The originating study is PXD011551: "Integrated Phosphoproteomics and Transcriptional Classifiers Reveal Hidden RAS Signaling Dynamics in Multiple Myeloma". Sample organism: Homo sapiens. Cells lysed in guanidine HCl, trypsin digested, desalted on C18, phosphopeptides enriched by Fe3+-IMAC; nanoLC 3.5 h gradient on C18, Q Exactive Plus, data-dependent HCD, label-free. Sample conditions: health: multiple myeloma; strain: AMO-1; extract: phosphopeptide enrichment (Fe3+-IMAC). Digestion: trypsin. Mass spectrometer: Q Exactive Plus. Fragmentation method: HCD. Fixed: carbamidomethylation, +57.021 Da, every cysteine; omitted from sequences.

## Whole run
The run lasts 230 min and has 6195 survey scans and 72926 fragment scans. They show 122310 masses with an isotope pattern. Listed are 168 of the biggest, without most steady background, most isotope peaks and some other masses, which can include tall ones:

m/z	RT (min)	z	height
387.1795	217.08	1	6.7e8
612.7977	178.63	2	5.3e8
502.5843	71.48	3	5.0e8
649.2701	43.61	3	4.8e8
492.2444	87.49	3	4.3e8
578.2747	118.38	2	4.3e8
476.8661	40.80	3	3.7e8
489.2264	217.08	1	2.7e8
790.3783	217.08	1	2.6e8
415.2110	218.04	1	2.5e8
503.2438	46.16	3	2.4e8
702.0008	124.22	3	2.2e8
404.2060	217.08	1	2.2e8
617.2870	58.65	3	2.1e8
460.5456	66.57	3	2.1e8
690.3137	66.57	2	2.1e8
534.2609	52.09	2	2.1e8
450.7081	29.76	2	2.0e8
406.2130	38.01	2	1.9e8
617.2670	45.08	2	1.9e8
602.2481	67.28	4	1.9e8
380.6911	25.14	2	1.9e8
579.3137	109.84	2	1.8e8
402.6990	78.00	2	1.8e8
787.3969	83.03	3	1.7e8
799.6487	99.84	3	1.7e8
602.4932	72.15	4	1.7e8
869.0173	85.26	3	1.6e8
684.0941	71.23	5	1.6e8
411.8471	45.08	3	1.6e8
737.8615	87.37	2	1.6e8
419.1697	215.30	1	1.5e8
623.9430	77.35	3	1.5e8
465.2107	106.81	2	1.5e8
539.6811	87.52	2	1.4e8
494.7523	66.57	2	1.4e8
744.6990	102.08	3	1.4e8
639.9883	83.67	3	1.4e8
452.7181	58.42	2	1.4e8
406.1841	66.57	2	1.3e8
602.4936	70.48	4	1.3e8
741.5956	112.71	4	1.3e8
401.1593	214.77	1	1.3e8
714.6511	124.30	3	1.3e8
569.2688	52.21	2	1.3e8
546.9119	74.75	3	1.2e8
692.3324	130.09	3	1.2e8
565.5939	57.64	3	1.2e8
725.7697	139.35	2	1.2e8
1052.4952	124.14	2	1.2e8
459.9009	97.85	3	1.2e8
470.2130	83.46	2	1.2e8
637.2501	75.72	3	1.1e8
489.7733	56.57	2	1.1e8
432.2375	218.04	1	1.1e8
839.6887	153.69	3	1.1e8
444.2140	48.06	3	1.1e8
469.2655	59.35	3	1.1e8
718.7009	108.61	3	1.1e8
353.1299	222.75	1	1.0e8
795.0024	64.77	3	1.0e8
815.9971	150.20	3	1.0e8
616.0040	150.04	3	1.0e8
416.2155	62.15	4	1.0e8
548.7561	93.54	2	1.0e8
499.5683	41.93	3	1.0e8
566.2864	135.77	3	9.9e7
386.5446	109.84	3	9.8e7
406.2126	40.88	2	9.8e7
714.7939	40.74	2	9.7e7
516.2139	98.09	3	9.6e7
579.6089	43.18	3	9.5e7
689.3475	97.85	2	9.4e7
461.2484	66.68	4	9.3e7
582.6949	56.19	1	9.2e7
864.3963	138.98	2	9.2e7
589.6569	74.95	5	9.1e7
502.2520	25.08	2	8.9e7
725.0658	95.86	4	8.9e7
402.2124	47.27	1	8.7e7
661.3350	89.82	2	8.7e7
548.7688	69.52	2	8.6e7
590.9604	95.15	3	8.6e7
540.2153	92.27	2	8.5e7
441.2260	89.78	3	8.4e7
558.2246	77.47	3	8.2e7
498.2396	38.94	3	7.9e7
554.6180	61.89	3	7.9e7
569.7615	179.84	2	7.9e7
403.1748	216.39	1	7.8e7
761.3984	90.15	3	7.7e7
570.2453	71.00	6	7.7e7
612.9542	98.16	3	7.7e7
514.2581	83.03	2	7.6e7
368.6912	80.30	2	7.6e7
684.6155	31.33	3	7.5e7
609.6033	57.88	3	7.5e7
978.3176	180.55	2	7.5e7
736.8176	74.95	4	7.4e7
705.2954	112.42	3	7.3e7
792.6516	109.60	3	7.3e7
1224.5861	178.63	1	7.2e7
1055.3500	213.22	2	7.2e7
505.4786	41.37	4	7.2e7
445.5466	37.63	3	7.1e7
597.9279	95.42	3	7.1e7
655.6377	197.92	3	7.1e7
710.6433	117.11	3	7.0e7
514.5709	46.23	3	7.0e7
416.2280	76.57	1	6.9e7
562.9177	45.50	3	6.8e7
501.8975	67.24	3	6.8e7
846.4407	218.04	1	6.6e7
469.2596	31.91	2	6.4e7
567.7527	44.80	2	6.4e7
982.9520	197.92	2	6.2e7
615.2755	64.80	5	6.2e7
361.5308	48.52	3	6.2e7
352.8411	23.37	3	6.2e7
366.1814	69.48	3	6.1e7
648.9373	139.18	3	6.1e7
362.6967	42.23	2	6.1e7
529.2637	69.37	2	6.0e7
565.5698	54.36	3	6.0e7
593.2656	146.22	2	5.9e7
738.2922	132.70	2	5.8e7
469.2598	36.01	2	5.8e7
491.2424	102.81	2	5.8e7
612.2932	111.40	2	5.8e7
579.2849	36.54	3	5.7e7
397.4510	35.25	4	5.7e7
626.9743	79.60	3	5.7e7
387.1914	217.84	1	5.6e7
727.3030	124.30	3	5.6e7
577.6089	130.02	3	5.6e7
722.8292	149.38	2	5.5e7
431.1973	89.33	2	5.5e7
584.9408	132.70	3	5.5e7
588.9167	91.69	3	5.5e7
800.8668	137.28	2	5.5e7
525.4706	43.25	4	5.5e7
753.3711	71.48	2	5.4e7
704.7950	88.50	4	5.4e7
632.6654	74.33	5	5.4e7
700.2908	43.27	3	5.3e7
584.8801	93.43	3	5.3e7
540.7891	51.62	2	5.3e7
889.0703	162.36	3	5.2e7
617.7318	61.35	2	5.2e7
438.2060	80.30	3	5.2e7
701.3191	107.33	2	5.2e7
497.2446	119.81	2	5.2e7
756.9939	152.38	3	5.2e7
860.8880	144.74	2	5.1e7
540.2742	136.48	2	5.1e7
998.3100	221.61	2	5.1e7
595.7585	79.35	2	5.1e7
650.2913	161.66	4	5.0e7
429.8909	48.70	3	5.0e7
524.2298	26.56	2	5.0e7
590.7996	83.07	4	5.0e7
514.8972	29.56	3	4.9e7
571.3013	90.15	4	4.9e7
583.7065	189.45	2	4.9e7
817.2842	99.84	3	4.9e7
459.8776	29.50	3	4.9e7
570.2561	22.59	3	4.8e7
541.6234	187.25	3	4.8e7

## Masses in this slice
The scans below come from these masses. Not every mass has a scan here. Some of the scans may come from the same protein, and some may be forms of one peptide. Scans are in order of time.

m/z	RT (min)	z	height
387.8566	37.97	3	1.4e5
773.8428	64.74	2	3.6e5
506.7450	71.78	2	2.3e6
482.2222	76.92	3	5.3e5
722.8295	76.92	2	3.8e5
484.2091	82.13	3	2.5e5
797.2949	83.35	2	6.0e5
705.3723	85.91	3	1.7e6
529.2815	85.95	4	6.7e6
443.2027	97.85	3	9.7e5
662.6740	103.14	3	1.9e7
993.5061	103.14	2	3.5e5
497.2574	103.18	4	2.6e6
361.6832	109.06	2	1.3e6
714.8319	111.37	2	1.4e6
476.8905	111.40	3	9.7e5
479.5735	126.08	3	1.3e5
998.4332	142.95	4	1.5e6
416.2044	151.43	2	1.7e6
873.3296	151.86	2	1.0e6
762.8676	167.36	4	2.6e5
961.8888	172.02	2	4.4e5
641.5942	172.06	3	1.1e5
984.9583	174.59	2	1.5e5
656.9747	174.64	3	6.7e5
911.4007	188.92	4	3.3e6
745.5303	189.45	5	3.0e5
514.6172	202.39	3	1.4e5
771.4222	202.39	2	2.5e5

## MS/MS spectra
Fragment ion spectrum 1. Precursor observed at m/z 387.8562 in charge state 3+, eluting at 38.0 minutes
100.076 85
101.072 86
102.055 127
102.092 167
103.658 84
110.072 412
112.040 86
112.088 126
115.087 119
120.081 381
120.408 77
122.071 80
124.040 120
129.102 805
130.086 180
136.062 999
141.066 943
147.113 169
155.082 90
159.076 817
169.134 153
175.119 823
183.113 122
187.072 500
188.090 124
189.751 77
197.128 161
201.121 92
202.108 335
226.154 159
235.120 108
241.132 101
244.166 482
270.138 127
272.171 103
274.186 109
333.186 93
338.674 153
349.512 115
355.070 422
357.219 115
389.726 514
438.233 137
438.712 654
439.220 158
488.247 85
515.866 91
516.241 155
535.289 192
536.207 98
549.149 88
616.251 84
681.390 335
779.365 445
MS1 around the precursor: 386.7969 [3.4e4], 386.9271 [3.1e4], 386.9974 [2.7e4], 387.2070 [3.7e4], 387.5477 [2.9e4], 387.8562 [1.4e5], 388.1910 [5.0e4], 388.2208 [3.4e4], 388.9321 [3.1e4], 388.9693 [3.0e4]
Assignment: GEVPPKET[Phospho]PK
Probability correct: 0.99
Lower-ranked matches: none in contention
Fragment ions:
imm. E	102.055
y1-18	129.102
y1-17	130.086
y1	147.113
a2	159.076
b2	187.072
y2-18	226.154
y2	244.166
y7-98(2+)	389.726
y7(2+)	438.712
y8(2+)	488.247
y4-18	536.207
y6-98	681.390
y6	779.365

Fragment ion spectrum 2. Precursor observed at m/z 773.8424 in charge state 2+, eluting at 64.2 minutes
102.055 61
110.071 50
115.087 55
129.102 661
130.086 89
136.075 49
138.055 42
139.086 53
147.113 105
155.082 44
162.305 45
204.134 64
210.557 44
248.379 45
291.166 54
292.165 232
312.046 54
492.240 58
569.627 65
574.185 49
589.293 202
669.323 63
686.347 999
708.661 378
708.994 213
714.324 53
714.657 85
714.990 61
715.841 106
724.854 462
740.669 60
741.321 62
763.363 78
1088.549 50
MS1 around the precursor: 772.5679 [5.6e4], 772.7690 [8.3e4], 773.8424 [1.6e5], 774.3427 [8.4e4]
Assignment: KYS[Phospho]DSSLPPSNSGK
Probability correct: 0.50
Lower-ranked matches: KYSDS[Phospho]SLPPSNSGK (0.30); KYSDSS[Phospho]LPPSNSGK (0.20)
The fragments leave the site open.
Fragment ions (first sequence):
y1-18	129.102
y1-17	130.086
imm. Y	136.075
y1	147.113
y2	204.134
y3	291.166
b2	292.165
y5	492.240
b4	574.185
y6	589.293
y7-17	669.323
y7	686.347
precursor-98(2+)	724.854
b7-98	763.363

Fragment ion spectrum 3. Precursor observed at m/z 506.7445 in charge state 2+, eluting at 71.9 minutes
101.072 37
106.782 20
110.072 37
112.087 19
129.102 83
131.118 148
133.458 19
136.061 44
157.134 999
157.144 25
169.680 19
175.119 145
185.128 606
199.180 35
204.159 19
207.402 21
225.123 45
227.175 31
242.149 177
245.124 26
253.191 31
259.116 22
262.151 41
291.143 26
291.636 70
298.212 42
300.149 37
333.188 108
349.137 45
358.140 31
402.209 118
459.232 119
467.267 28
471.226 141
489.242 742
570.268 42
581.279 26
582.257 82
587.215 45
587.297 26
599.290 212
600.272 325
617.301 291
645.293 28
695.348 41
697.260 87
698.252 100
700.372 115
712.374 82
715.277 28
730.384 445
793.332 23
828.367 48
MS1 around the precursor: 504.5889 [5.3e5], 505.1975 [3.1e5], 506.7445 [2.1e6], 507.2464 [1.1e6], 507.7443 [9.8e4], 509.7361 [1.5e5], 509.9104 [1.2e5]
Assignment: ALLQSS[Phospho]ASR
Probability correct: 0.90
Lower-ranked matches: ALLQS[Phospho]SASR (0.10)
The fragments leave the site open.
Fragment ions (first sequence):
imm. Q	101.072
imm. R-17	112.087
a2	157.134
y1	175.119
b2	185.128
int LL-28	199.180
int LL	227.175
int LQ	242.149
y2-17	245.124
y2	262.151
b3	298.212
y3	333.188
y6-18(2+)	349.137
y6(2+)	358.140
y4-98	402.209
y8(2+)	471.226
y5-98	489.242
y5	587.215
y6-98	617.301
y6-18	697.260
y6-17	698.252
y6	715.277
y7-98	730.384
y7	828.367

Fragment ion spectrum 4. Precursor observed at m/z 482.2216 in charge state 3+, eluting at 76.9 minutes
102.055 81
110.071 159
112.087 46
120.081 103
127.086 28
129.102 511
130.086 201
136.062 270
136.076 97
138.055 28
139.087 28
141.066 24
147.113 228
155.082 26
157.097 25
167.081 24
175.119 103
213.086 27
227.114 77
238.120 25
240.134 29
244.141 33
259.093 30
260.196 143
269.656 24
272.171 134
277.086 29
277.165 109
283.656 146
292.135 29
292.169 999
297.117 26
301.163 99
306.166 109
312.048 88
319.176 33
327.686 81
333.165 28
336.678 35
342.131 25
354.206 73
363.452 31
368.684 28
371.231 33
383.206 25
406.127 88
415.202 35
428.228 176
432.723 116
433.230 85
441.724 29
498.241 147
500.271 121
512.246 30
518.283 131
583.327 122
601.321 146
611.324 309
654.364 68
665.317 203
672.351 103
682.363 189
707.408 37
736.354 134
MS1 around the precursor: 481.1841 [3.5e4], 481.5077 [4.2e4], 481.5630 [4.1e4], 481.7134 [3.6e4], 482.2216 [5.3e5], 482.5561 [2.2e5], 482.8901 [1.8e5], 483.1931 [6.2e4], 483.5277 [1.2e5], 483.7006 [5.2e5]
Assignment: SRQGS[Phospho]LAM[Oxidation]EELK
Probability correct: 0.95
Lower-ranked matches: none in contention
Fragment ions:
imm. E	102.055
imm. R-17	112.087
y1-18	129.102
y1-17	130.086
y1	147.113
b2-17	227.114
b2	244.141
y2	260.196
y5-64(2+)	301.163
b6-98(2+)	306.166
y5(2+)	333.165
y6(2+)	368.684
y3-18	371.231
int M[Oxidation]EE	406.127
b8-98(2+)	415.202
b5-98	498.241
y4-18	500.271
y4	518.283
y5-64	601.321
b6-98	611.324
y5	665.317
b7-98	682.363
y6	736.354

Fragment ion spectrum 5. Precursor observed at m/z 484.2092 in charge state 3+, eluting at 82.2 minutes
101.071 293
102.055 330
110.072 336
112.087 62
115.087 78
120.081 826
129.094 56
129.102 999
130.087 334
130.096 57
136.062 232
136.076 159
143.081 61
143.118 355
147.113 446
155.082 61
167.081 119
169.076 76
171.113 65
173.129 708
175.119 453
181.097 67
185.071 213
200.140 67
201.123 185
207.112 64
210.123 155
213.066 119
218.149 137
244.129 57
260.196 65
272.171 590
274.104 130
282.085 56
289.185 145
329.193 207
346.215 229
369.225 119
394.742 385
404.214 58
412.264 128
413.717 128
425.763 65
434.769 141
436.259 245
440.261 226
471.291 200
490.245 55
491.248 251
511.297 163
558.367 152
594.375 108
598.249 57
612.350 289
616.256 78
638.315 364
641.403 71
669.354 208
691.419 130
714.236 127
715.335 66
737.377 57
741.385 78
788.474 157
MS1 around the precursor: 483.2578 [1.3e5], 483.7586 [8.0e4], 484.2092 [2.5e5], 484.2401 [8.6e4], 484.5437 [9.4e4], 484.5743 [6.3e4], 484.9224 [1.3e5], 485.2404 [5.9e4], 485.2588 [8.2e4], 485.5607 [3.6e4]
Assignment: KDS[Phospho]SSEVFSDAAK
Probability correct: 0.40
Lower-ranked matches: KDSS[Phospho]SEVFSDAAK (0.35); KDSSS[Phospho]EVFSDAAK (0.25)
The fragments leave the site open.
Fragment ions (first sequence):
imm. E	102.055
imm. F	120.081
y1-18	129.102
y1-17	130.087
y1	147.113
y2-18	200.140
y2-17	201.123
y2	218.149
b2	244.129
int SDA	274.104
y3	289.185
y4	404.214
y5	491.248
b6-98	616.256
y6	638.315
b6	714.236
y7	737.377

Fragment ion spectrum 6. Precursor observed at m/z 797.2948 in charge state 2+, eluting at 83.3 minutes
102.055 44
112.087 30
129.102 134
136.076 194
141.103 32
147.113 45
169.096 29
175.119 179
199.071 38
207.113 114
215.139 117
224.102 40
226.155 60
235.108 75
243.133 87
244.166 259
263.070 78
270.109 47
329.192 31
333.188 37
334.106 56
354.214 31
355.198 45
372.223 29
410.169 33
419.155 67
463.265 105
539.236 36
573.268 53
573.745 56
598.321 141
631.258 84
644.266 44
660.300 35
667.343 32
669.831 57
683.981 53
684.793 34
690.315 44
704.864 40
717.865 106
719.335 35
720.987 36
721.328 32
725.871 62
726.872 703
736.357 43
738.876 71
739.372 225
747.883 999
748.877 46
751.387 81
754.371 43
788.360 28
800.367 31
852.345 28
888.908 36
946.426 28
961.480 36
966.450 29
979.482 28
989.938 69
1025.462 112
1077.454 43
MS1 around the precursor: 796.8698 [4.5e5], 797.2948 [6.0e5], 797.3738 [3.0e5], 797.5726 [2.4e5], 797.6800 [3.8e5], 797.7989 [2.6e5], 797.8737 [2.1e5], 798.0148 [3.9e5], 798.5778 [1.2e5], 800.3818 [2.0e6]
Assignment: YADS[Phospho]PGASS[Phospho]PEQPK
Probability correct: 0.90
Lower-ranked matches: YADS[Phospho]PGAS[Phospho]SPEQPK (0.10)
The fragments leave the site open.
Fragment ions (first sequence):
imm. E	102.055
y1-18	129.102
imm. Y	136.076
y1	147.113
a2	207.113
y2-18	226.155
b2	235.108
y2	244.166
y3-18	354.214
y3-17	355.198
y3	372.223
b4-98	419.155
y10(2+)	539.236
y11-98(2+)	573.745
y5	598.321
y12-98(2+)	631.258
b7-98	644.266
y6-98	667.343
y7-98	754.371
y7	852.345
y10-98	979.482
y10	1077.454

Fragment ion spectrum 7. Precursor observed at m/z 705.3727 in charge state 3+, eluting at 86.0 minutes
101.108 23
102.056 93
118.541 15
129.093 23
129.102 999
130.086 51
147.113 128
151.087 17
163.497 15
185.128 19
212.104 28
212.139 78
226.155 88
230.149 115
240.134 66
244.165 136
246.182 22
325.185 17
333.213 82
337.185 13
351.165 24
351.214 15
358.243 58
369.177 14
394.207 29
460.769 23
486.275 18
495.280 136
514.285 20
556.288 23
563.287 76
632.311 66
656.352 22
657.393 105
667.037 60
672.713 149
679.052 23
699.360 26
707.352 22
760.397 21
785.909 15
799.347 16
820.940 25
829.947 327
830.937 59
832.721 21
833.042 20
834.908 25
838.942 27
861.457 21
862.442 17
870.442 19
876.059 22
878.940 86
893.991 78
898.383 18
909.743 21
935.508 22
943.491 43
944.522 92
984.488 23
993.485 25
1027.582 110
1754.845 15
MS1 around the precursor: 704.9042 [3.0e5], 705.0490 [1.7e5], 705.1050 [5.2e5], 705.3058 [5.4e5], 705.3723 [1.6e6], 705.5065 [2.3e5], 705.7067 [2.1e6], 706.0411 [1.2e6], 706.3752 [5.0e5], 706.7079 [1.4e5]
Assignment: KTKPPRPDS[Phospho]PATTPNISVK
Probability correct: 0.99
Lower-ranked matches: none in contention
Fragment ions:
a1	101.108
y1-18	129.102
y1-17	130.086
y1	147.113
int PN	212.104
b2-18	212.139
int KP	226.155
b2	230.149
y2	246.182
int PNI	325.185
y3	333.213
int PPR	351.214
b3	358.243
b8(2+)	460.769
b9-98(2+)	495.280
y10(2+)	514.285
y6	657.393
precursor-98(3+)	672.713
precursor-18(3+)	699.360
b15-98(2+)	785.909
y16-98(2+)	829.947
b15(2+)	834.908
y16(2+)	878.940
y17-98(2+)	893.991
b18-98(2+)	935.508
y18-98(2+)	944.522
b18(2+)	984.488
y10	1027.582

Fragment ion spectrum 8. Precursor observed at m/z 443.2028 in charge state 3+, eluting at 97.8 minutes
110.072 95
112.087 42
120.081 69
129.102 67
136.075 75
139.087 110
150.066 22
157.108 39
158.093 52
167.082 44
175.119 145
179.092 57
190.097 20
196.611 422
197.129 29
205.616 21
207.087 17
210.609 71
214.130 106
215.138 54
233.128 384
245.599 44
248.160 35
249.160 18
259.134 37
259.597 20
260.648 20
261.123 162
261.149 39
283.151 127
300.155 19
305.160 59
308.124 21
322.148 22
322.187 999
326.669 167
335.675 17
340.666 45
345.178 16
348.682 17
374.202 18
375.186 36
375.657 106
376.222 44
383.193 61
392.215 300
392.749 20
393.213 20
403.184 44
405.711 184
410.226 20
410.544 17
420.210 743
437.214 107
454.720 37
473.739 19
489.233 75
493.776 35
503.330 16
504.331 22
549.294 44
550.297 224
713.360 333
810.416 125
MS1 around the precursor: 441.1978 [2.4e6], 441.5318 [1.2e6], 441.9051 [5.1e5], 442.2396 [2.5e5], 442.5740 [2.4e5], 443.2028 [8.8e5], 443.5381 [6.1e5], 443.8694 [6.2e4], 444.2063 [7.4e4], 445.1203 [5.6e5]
Assignment: RGS[Phospho]HPYIDFR
Probability correct: 0.99
Lower-ranked matches: none in contention
Fragment ions:
imm. H	110.072
imm. R-17	112.087
imm. F	120.081
imm. Y	136.075
y1-18	157.108
y1-17	158.093
y1	175.119
b4-98(2+)	210.609
b2	214.130
int PY-28	233.128
b5-98(2+)	259.134
b4(2+)	259.597
int PY	261.123
b3-98	283.151
y2-17	305.160
b5(2+)	308.124
y2	322.187
b6-98(2+)	340.666
y6(2+)	405.711
precursor-98(3+)	410.544
b4-98	420.210
y3	437.214
b8-98(2+)	454.720
int PYID	489.233
y4	550.297
y5	713.360
y6	810.416

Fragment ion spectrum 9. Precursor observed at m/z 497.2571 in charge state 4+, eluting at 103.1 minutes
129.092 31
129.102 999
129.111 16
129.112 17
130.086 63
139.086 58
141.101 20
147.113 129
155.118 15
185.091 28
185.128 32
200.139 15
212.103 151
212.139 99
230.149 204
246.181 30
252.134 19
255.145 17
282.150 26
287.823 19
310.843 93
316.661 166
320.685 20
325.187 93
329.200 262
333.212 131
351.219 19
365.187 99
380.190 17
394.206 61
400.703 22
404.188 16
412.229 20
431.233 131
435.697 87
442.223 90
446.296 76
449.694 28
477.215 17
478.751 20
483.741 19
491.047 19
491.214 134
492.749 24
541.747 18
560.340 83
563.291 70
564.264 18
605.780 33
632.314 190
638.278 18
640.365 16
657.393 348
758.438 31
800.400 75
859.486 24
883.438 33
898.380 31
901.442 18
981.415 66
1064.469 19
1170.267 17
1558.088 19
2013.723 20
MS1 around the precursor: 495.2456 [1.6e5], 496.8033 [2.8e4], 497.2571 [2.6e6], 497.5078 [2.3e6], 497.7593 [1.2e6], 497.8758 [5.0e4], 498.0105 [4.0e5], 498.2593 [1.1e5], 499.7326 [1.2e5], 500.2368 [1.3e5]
Compared with scan 7, the neutral mass is about 128.10 Da lighter. The peaks in common include that scan's y1, y2, y3 and y6. Moved by the same mass: that scan's b3 to 230.149 (b2 here).
Assignment: TKPPRPDS[Phospho]PATTPNISVK
Probability correct: 0.98
Lower-ranked matches: none in contention
Fragment ions:
y1-18	129.102
imm. R	129.112
y1-17	130.086
y1	147.113
b2-18	212.139
b2	230.149
y2	246.181
y6-17(2+)	320.685
int PNI	325.187
y6(2+)	329.200
y3	333.212
b8-98(2+)	431.233
y4	446.296
precursor-18(4+)	492.749
y5	560.340
int PPRPD	563.291
b10(2+)	564.264
b11-18(2+)	605.780
y6-17	640.365
y6	657.393
y7	758.438
y8	859.486

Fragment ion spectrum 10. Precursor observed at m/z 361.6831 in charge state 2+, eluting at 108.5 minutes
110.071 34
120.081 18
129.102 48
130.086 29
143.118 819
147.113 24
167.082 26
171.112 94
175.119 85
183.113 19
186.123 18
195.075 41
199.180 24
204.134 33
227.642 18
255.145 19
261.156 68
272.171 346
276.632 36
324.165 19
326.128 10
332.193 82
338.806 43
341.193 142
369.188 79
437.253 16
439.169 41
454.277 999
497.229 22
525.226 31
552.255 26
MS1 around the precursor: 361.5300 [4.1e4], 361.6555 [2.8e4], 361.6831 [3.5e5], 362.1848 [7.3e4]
Assignment: MSSRGGK
Probability correct: 0.55
Lower-ranked matches: another sequence or form (0.45)
Fragment ions:
y1-18	129.102
y1-17	130.086
y1	147.113
y2-18	186.123
y2	204.134
y3	261.156

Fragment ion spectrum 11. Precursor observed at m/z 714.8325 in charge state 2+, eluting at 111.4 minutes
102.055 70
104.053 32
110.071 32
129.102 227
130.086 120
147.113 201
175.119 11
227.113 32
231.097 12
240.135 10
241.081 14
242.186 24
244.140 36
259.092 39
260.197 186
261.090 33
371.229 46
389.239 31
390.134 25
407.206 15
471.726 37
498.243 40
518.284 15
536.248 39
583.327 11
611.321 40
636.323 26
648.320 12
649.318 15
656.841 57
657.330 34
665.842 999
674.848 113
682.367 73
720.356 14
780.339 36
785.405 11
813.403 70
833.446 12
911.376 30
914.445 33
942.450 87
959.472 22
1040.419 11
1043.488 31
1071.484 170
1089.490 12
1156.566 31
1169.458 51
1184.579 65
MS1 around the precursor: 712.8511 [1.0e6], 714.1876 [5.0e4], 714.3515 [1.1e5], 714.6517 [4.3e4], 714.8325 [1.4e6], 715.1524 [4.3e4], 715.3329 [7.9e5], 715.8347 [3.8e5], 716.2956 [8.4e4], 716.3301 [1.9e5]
Relative to scan 4, this peptide measures about 15.99 Da lighter. The peaks in common include scan 4's b2, y1, y2 and y4. Moved by the same mass: that scan's y5 to 649.318, y6 to 720.356.
Assignment: SRQGS[Phospho]LAMEELK
Probability correct: 0.99
Lower-ranked matches: none in contention
Fragment ions:
imm. E	102.055
imm. M	104.053
y1-18	129.102
y1-17	130.086
y1	147.113
b2-17	227.113
int EE-28	231.097
int EE-18	241.081
y2-18	242.186
b2	244.140
int EE	259.092
y2	260.197
int ME	261.090
y3-18	371.229
y3	389.239
int MEE	390.134
b8-98(2+)	407.206
b9-98(2+)	471.726
b5-98	498.243
y4	518.284
b10-98(2+)	536.248
b6-98	611.321
y5	649.318
precursor-98(2+)	665.842
b7-98	682.367
y6	720.356
b7	780.339
b8-98	813.403
y7	833.446
b8	911.376
b9-98	942.450
y9-98	959.472
b9	1040.419
b10-98	1071.484
b10	1169.458
b11-98	1184.579

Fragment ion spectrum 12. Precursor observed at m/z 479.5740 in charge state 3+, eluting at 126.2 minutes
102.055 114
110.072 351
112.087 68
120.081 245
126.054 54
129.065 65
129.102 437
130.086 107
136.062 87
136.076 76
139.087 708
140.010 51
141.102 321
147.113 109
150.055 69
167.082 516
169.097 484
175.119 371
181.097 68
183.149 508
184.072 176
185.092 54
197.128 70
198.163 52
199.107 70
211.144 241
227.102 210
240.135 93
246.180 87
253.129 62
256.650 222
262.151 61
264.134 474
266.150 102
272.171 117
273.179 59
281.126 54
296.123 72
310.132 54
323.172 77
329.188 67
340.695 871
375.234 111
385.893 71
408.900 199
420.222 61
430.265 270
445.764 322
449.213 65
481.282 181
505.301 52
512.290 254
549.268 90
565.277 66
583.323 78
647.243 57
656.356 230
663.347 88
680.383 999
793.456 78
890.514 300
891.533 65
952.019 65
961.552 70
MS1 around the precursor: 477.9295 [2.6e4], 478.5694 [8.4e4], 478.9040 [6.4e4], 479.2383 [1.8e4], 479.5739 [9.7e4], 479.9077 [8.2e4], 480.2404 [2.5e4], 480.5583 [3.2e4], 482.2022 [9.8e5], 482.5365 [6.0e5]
Assignment: GGS[Phospho]PPAPLPAHLSR
Probability correct: 0.99
Lower-ranked matches: none in contention
Fragment ions:
imm. H	110.072
imm. R-17	112.087
y1	175.119
b3-98	184.072
y4(2+)	256.650
y2	262.151
int PPA	266.150
b4-98	281.126
y6(2+)	340.695
y3	375.234
y11(3+)	385.893
y8(2+)	445.764
b6-98	449.213
y9(2+)	481.282
y4	512.290
y5	583.323
y6	680.383
y8	890.514
y9	961.552

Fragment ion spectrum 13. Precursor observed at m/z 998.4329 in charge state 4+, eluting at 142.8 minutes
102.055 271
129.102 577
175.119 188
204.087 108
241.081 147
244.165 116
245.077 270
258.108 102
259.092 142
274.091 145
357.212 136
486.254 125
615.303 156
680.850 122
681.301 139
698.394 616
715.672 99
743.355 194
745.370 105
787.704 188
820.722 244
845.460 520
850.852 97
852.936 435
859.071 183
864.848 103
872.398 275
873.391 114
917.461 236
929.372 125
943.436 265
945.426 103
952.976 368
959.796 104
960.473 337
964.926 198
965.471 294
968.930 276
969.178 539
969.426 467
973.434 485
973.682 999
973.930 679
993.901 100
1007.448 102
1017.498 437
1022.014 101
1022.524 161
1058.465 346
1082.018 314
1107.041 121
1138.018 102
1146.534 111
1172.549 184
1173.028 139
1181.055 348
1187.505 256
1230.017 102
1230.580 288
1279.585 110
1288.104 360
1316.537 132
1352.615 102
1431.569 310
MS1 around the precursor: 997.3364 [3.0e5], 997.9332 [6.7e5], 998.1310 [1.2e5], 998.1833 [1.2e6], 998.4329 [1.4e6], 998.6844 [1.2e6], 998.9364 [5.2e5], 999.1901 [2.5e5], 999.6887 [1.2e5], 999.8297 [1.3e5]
Assignment: none found

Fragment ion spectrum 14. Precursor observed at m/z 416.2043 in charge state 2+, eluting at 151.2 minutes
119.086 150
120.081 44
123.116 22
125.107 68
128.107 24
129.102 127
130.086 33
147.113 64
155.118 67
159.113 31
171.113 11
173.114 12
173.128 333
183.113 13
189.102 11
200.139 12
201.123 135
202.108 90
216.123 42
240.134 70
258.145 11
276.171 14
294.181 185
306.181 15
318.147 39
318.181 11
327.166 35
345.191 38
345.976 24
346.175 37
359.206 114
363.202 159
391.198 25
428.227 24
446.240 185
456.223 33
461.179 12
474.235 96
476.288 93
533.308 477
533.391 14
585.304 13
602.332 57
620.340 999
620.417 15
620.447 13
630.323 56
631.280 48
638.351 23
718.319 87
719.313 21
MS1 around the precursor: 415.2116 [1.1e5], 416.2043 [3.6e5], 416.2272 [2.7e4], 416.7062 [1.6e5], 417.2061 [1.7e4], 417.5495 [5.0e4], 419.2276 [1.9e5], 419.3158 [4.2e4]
Assignment: LSGLS[Phospho]FK
Probability correct: 0.99
Lower-ranked matches: none in contention
Fragment ions:
imm. F	120.081
y1-18	129.102
y1-17	130.086
y1	147.113
int GL	171.113
a2	173.128
b2-18	183.113
b2	201.123
b3-18	240.134
b3	258.145
y2-18	276.171
y2	294.181
y3-98	363.202
y3	461.179
y4-98	476.288
y5-98	533.308
y6-98	620.340
y5	631.280
y6	718.319

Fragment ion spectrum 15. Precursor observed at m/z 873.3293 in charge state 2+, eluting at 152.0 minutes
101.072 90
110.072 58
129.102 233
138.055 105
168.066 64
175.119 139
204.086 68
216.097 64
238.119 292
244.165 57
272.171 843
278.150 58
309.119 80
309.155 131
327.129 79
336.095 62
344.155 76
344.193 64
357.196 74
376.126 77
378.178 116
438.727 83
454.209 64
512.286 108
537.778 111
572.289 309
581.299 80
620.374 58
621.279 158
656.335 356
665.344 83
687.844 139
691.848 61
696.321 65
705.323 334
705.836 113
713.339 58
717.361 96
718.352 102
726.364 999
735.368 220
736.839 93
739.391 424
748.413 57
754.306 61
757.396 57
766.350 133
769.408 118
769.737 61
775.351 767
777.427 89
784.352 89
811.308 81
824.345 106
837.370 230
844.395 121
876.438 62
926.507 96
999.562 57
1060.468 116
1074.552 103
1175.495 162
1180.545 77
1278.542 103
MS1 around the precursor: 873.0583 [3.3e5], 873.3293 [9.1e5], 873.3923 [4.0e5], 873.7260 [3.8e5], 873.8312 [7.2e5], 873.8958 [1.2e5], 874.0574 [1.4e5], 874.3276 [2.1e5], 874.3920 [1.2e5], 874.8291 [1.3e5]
Assignment: none found

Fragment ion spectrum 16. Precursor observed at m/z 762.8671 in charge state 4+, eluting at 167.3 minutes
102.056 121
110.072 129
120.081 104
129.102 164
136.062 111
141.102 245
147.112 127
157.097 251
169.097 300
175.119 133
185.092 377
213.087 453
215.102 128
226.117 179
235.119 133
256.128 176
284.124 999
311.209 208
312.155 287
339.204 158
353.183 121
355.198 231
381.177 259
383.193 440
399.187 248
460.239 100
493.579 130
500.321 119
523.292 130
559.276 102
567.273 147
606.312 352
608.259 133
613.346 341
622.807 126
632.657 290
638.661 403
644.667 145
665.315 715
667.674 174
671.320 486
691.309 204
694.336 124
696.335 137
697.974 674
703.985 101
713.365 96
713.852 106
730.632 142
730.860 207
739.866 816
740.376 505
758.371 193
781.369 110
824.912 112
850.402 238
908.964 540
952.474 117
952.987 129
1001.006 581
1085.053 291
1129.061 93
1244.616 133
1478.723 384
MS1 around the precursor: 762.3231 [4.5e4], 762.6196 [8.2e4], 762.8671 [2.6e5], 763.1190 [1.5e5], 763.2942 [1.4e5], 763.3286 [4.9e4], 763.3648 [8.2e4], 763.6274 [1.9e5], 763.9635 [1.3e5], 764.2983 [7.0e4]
Assignment: VDS[Phospho]VPDVSPAPSPAGIPHGSQTIGNHFQR as its M+1 isotope
Probability correct: 0.75
Lower-ranked matches: VDSVPDVS[Phospho]PAPSPAGIPHGSQTIGNHFQR as its M+1 isotope (0.10)
The fragments leave the site open.
Fragment ions (first sequence):
imm. H	110.072
imm. F	120.081
y1	175.119
b2	215.102
int PAG	226.117
int SPA	256.128
b3-98	284.124
int VPD	312.155
int PAGI	339.204
int SPAP	353.183
int VSPA	355.198
b4-98	383.193
int PDVS	399.187
y13(3+)	493.579
int PDVSPA	567.273
y17(3+)	606.312
y11(2+)	622.807
y19(3+)	667.674
b7-98	694.336
y13-18(2+)	730.860
y13(2+)	739.866
y6	758.371
b8-98	781.369
y15(2+)	824.912
y17(2+)	908.964
y18(2+)	952.474
y19(2+)	1001.006
y21(2+)	1085.053
y11	1244.616
y13	1478.723

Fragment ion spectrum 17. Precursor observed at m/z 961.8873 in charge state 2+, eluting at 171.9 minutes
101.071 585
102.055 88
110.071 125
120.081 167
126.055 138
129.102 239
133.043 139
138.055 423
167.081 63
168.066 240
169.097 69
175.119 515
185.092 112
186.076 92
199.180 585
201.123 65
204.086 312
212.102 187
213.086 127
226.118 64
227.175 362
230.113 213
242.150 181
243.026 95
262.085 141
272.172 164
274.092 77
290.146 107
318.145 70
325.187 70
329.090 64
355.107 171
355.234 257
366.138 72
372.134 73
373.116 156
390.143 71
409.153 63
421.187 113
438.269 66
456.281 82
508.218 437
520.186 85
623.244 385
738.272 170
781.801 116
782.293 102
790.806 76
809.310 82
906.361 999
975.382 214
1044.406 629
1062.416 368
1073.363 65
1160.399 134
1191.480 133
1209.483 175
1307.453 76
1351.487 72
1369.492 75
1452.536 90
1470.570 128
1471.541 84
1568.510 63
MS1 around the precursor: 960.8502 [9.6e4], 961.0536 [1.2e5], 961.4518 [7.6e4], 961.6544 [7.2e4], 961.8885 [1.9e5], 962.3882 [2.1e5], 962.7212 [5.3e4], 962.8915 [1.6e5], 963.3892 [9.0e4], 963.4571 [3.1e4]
Assignment: LLQTCFSS[Phospho]PADDSMDR
Probability correct: 0.99
Lower-ranked matches: none in contention
Fragment ions:
imm. Q	101.071
imm. F	120.081
imm. C(cam)	133.043
int PA	169.097
y1	175.119
a2	199.180
int QT-18	212.102
b2	227.175
int QT	230.113
int LQ	242.150
int TC	262.085
y2	290.146
b3	355.234
int QTC-18	372.134
int QTC	390.143
int TCF	409.153
y3	421.187
b4-18	438.269
b4	456.281
y4	508.218
y5	623.244
y6	738.272
y7	809.310
y8	906.361
y9-98	975.382
y10-98	1062.416
y9	1073.363
y10	1160.399
y11-98	1209.483
y11	1307.453
y13-98	1470.570

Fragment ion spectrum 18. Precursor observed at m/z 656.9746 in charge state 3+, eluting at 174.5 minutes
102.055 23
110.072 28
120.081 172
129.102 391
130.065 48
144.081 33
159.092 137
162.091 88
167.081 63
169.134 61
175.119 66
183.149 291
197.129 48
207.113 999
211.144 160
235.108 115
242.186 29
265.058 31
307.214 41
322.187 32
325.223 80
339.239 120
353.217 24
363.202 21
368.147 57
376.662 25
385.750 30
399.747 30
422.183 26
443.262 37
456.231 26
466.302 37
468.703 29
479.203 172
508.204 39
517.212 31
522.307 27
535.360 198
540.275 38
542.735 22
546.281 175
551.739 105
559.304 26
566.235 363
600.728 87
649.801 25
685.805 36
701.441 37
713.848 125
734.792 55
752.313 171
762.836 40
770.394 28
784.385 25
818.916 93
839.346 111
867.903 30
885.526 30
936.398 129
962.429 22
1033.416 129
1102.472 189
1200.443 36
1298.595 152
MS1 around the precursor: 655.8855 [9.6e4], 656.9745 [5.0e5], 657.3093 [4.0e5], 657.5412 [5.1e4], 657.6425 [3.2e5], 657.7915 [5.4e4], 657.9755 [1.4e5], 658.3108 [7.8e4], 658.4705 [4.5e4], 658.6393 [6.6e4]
Assignment: SFPIKPVPS[Phospho]PSWSGSCR
Probability correct: 0.99
Lower-ranked matches: none in contention
Fragment ions:
imm. F	120.081
imm. W	159.092
int PV-28	169.134
y1	175.119
int PI-28	183.149
int PV	197.129
a2	207.113
int PI	211.144
b2	235.108
int IK	242.186
int PS[Phospho]	265.058
int KPV	325.223
int PIK	339.239
y6-17(2+)	368.147
y6(2+)	376.662
y3	422.183
y8(2+)	468.703
y4	479.203
int PIKPV	535.360
y10-98(2+)	551.739
y5	566.235
y10(2+)	600.728
y12-98(2+)	649.801
y13-98(2+)	713.848
y6	752.313
y13(2+)	762.836
y14-98(2+)	770.394
y15-98(2+)	818.916
y7	839.346
y15(2+)	867.903
y8	936.398
y10-98	1102.472
y10	1200.443
y12-98	1298.595

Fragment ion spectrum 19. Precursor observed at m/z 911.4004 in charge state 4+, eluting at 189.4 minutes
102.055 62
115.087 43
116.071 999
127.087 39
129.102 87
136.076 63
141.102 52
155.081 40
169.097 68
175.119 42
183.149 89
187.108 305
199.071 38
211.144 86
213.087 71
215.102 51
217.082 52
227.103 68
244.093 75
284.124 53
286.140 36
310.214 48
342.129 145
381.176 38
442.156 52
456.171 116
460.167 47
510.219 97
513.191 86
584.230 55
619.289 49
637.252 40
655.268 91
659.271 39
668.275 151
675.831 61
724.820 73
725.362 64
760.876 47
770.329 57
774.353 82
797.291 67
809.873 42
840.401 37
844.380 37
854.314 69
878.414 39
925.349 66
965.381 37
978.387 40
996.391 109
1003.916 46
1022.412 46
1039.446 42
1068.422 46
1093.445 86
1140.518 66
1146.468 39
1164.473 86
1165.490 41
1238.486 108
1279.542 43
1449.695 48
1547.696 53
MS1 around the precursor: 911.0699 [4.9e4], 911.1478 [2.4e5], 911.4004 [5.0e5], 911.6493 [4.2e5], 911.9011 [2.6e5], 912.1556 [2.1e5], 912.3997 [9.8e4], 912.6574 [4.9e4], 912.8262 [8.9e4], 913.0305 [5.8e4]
Assignment: SGSGPS[Phospho]LKGEEEPLVASEDGAVDAPAPDEPEGGDGAAP as its M+1 isotope
Probability correct: 0.45
Lower-ranked matches: SGS[Phospho]GPSLKGEEEPLVASEDGAVDAPAPDEPEGGDGAAP as its M+1 isotope (0.30); S[Phospho]GSGPSLKGEEEPLVASEDGAVDAPAPDEPEGGDGAAP as its M+1 isotope (0.10)
The fragments leave the site open.
Fragment ions (first sequence):
imm. E	102.055
y1	116.071
int GP-28	127.087
int GP	155.081
y2-18	169.097
int PL-28	183.149
y2	187.108
int SE-18	199.071
int PL	211.144
int PD	213.087
int VD	215.102
int SE	217.082
int EP	227.103
int DGA	244.093
int DAP	284.124
int AVD	286.140
int PLV	310.214
int PDE	342.129
int PAPD	381.176
int PEGGD	456.171
int PAPDE	510.219
int PEGGDG	513.191
b13-98(2+)	619.289
y8-18	655.268
b13-18(2+)	659.271
b13(2+)	668.275
b14-98(2+)	675.831
b14(2+)	724.820
b15-98(2+)	725.362
b16-98(2+)	760.876
y9	770.329
b15(2+)	774.353
b16(2+)	809.873
b17-18(2+)	844.380
y11-18	996.391
b20(2+)	1003.916
b21(2+)	1039.446
y12-18	1093.445
b12-98	1140.518
y13-18	1164.473
b12	1238.486
y14	1279.542
b15	1547.696

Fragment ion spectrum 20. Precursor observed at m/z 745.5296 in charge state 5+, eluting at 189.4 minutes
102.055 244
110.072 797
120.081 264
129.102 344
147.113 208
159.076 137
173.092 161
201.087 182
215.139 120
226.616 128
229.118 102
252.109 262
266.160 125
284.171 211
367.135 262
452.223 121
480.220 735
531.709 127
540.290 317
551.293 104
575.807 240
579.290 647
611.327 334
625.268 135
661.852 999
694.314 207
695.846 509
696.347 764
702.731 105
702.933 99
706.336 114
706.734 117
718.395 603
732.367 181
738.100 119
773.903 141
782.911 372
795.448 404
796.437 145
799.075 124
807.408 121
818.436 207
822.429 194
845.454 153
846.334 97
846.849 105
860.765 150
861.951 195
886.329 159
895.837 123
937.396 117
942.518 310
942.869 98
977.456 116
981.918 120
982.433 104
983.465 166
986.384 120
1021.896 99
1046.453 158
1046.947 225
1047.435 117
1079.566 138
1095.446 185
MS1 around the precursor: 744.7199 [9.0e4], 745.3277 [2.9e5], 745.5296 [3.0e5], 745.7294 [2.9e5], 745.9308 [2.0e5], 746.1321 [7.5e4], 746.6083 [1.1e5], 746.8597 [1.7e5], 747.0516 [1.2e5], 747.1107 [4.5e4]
Assignment: HNDIVDS[Phospho]DS[Phospho]DAEDRGTLSAELTAAHFGGGGGLLHK as its M+1 isotope
Probability correct: 0.45
Lower-ranked matches: HNDIVDSDS[Phospho]DAEDRGT[Phospho]LSAELTAAHFGGGGGLLHK as its M+1 isotope (0.20); HNDIVDS[Phospho]DSDAEDRGT[Phospho]LSAELTAAHFGGGGGLLHK as its M+1 isotope (0.20)
The fragments leave the site open.
Fragment ions (first sequence):
imm. E	102.055
imm. H	110.072
imm. F	120.081
y1-18	129.102
y1	147.113
int GT	159.076
int TA	173.092
int AE	201.087
int TL	215.139
int DI	229.118
b2	252.109
y2-18	266.160
y2	284.171
b3	367.135
a4	452.223
b4	480.220
y11(2+)	540.290
a5	551.293
y12(2+)	575.807
b5	579.290
y13(2+)	611.327
y14(2+)	661.852
b6	694.314
y15(2+)	718.395
y16-18(2+)	773.903
y16(2+)	782.911
y9	795.448
y17(2+)	818.436
y25(3+)	822.429
y26(3+)	860.765
y18(2+)	861.951
y10	942.518
y11	1079.566
b20-98(2+)	1095.446

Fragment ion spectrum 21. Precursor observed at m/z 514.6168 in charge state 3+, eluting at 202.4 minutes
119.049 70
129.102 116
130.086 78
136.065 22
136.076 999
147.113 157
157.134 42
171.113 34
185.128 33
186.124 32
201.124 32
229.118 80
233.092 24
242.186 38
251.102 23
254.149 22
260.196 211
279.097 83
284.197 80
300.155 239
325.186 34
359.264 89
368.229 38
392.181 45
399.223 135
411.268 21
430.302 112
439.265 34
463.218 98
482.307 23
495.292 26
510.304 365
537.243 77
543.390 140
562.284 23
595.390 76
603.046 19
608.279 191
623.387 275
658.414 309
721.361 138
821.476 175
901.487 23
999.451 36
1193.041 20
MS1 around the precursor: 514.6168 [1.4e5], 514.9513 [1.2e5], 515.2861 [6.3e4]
Assignment: KGS[Phospho]LAALYDLAVLK
Probability correct: 0.99
Lower-ranked matches: none in contention
Fragment ions:
y1-18	129.102
y1-17	130.086
imm. Y	136.076
y1	147.113
int LA-28	157.134
int AV	171.113
int LA	185.128
b2	186.124
int DL-28	201.124
int DL	229.118
y2-18	242.186
int YD-28	251.102
y2	260.196
int YD	279.097
int LAV	284.197
int DLA	300.155
y3	359.264
b4-98	368.229
int LYD	392.181
int DLAV	399.223
y4	430.302
b5-98	439.265
int ALYD	463.218
b6-98	510.304
b5	537.243
y5	543.390
b6	608.279
b7-98	623.387
y6	658.414
b7	721.361
y7	821.476
b9-98	901.487
b9	999.451

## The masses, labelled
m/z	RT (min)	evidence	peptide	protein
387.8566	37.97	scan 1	GEVPPKET[Phospho]PK	MARCKSL1
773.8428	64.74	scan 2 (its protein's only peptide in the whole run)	KYS[Phospho]DSSLPPSNSGK (site uncertain)	ARID2 (rests on one peptide)
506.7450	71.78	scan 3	ALLQSS[Phospho]ASR (site uncertain)	PA2G4
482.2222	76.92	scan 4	SRQGS[Phospho]LAM[Oxidation]EELK	SPN
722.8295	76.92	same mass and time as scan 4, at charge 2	SRQGS[Phospho]LAM[Oxidation]EELK	SPN
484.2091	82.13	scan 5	KDS[Phospho]SSEVFSDAAK (site uncertain)	ARHGAP21
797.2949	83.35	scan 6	YADS[Phospho]PGASS[Phospho]PEQPK (site uncertain)	ELF1
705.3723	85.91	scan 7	KTKPPRPDS[Phospho]PATTPNISVK	ELF1
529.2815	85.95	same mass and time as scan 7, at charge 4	KTKPPRPDS[Phospho]PATTPNISVK	ELF1
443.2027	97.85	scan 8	RGS[Phospho]HPYIDFR	PDE7A
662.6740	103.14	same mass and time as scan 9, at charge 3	TKPPRPDS[Phospho]PATTPNISVK	ELF1
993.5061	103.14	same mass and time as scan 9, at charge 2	TKPPRPDS[Phospho]PATTPNISVK	ELF1
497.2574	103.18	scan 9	TKPPRPDS[Phospho]PATTPNISVK	ELF1
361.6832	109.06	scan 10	MSSRGGK (uncertain)	MACROH2A1, if the peptide is right
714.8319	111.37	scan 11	SRQGS[Phospho]LAMEELK	SPN
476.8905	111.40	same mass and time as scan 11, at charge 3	SRQGS[Phospho]LAMEELK	SPN
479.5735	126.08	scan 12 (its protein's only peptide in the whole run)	GGS[Phospho]PPAPLPAHLSR	ADAM19 (rests on one peptide)
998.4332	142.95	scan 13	unknown	-
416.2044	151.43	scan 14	LSGLS[Phospho]FK	MARCKSL1
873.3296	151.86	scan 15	unknown	-
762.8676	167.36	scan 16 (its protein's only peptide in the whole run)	VDS[Phospho]VPDVSPAPSPAGIPHGSQTIGNHFQR as its M+1 isotope (site uncertain)	ARID2 (rests on one peptide)
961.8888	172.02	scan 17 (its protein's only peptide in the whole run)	LLQTCFSS[Phospho]PADDSMDR	HSPBP1 (rests on one peptide)
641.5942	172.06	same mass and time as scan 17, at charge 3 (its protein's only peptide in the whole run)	LLQTCFSS[Phospho]PADDSMDR	HSPBP1 (rests on one peptide)
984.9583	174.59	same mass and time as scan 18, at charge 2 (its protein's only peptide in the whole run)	SFPIKPVPS[Phospho]PSWSGSCR	SENP1 (rests on one peptide)
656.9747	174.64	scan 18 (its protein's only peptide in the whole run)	SFPIKPVPS[Phospho]PSWSGSCR	SENP1 (rests on one peptide)
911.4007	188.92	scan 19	SGSGPS[Phospho]LKGEEEPLVASEDGAVDAPAPDEPEGGDGAAP as its M+1 isotope (site uncertain)	SPN
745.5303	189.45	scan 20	HNDIVDS[Phospho]DS[Phospho]DAEDRGTLSAELTAAHFGGGGGLLHK as its M+1 isotope (site uncertain)	NOP14
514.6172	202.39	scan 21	KGS[Phospho]LAALYDLAVLK	NFRKB
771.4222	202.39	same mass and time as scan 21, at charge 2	KGS[Phospho]LAALYDLAVLK	NFRKB

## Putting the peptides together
- Scans 1 and 14: 2 peptides of MARCKS-related protein (MARCKSL1, P49006). These scans cover residues 78-87 and 100-106 of its 195 residues.
- Scans 2 and 16: 2 peptides of AT-rich interactive domain-containing protein 2 (ARID2, Q68CP9). These scans cover residues 624-652 and 1298-1311 of its 1835 residues.
- Scans 4, 11 and 19: 2 peptides of Leukosialin (SPN, P16150). These scans cover residues 351-400 of its 400 residues.
- Scans 6, 7 and 9: 3 peptides of ETS-related transcription factor Elf-1 (ELF1, P32519). These scans cover residues 160-173 and 179-197 of its 619 residues.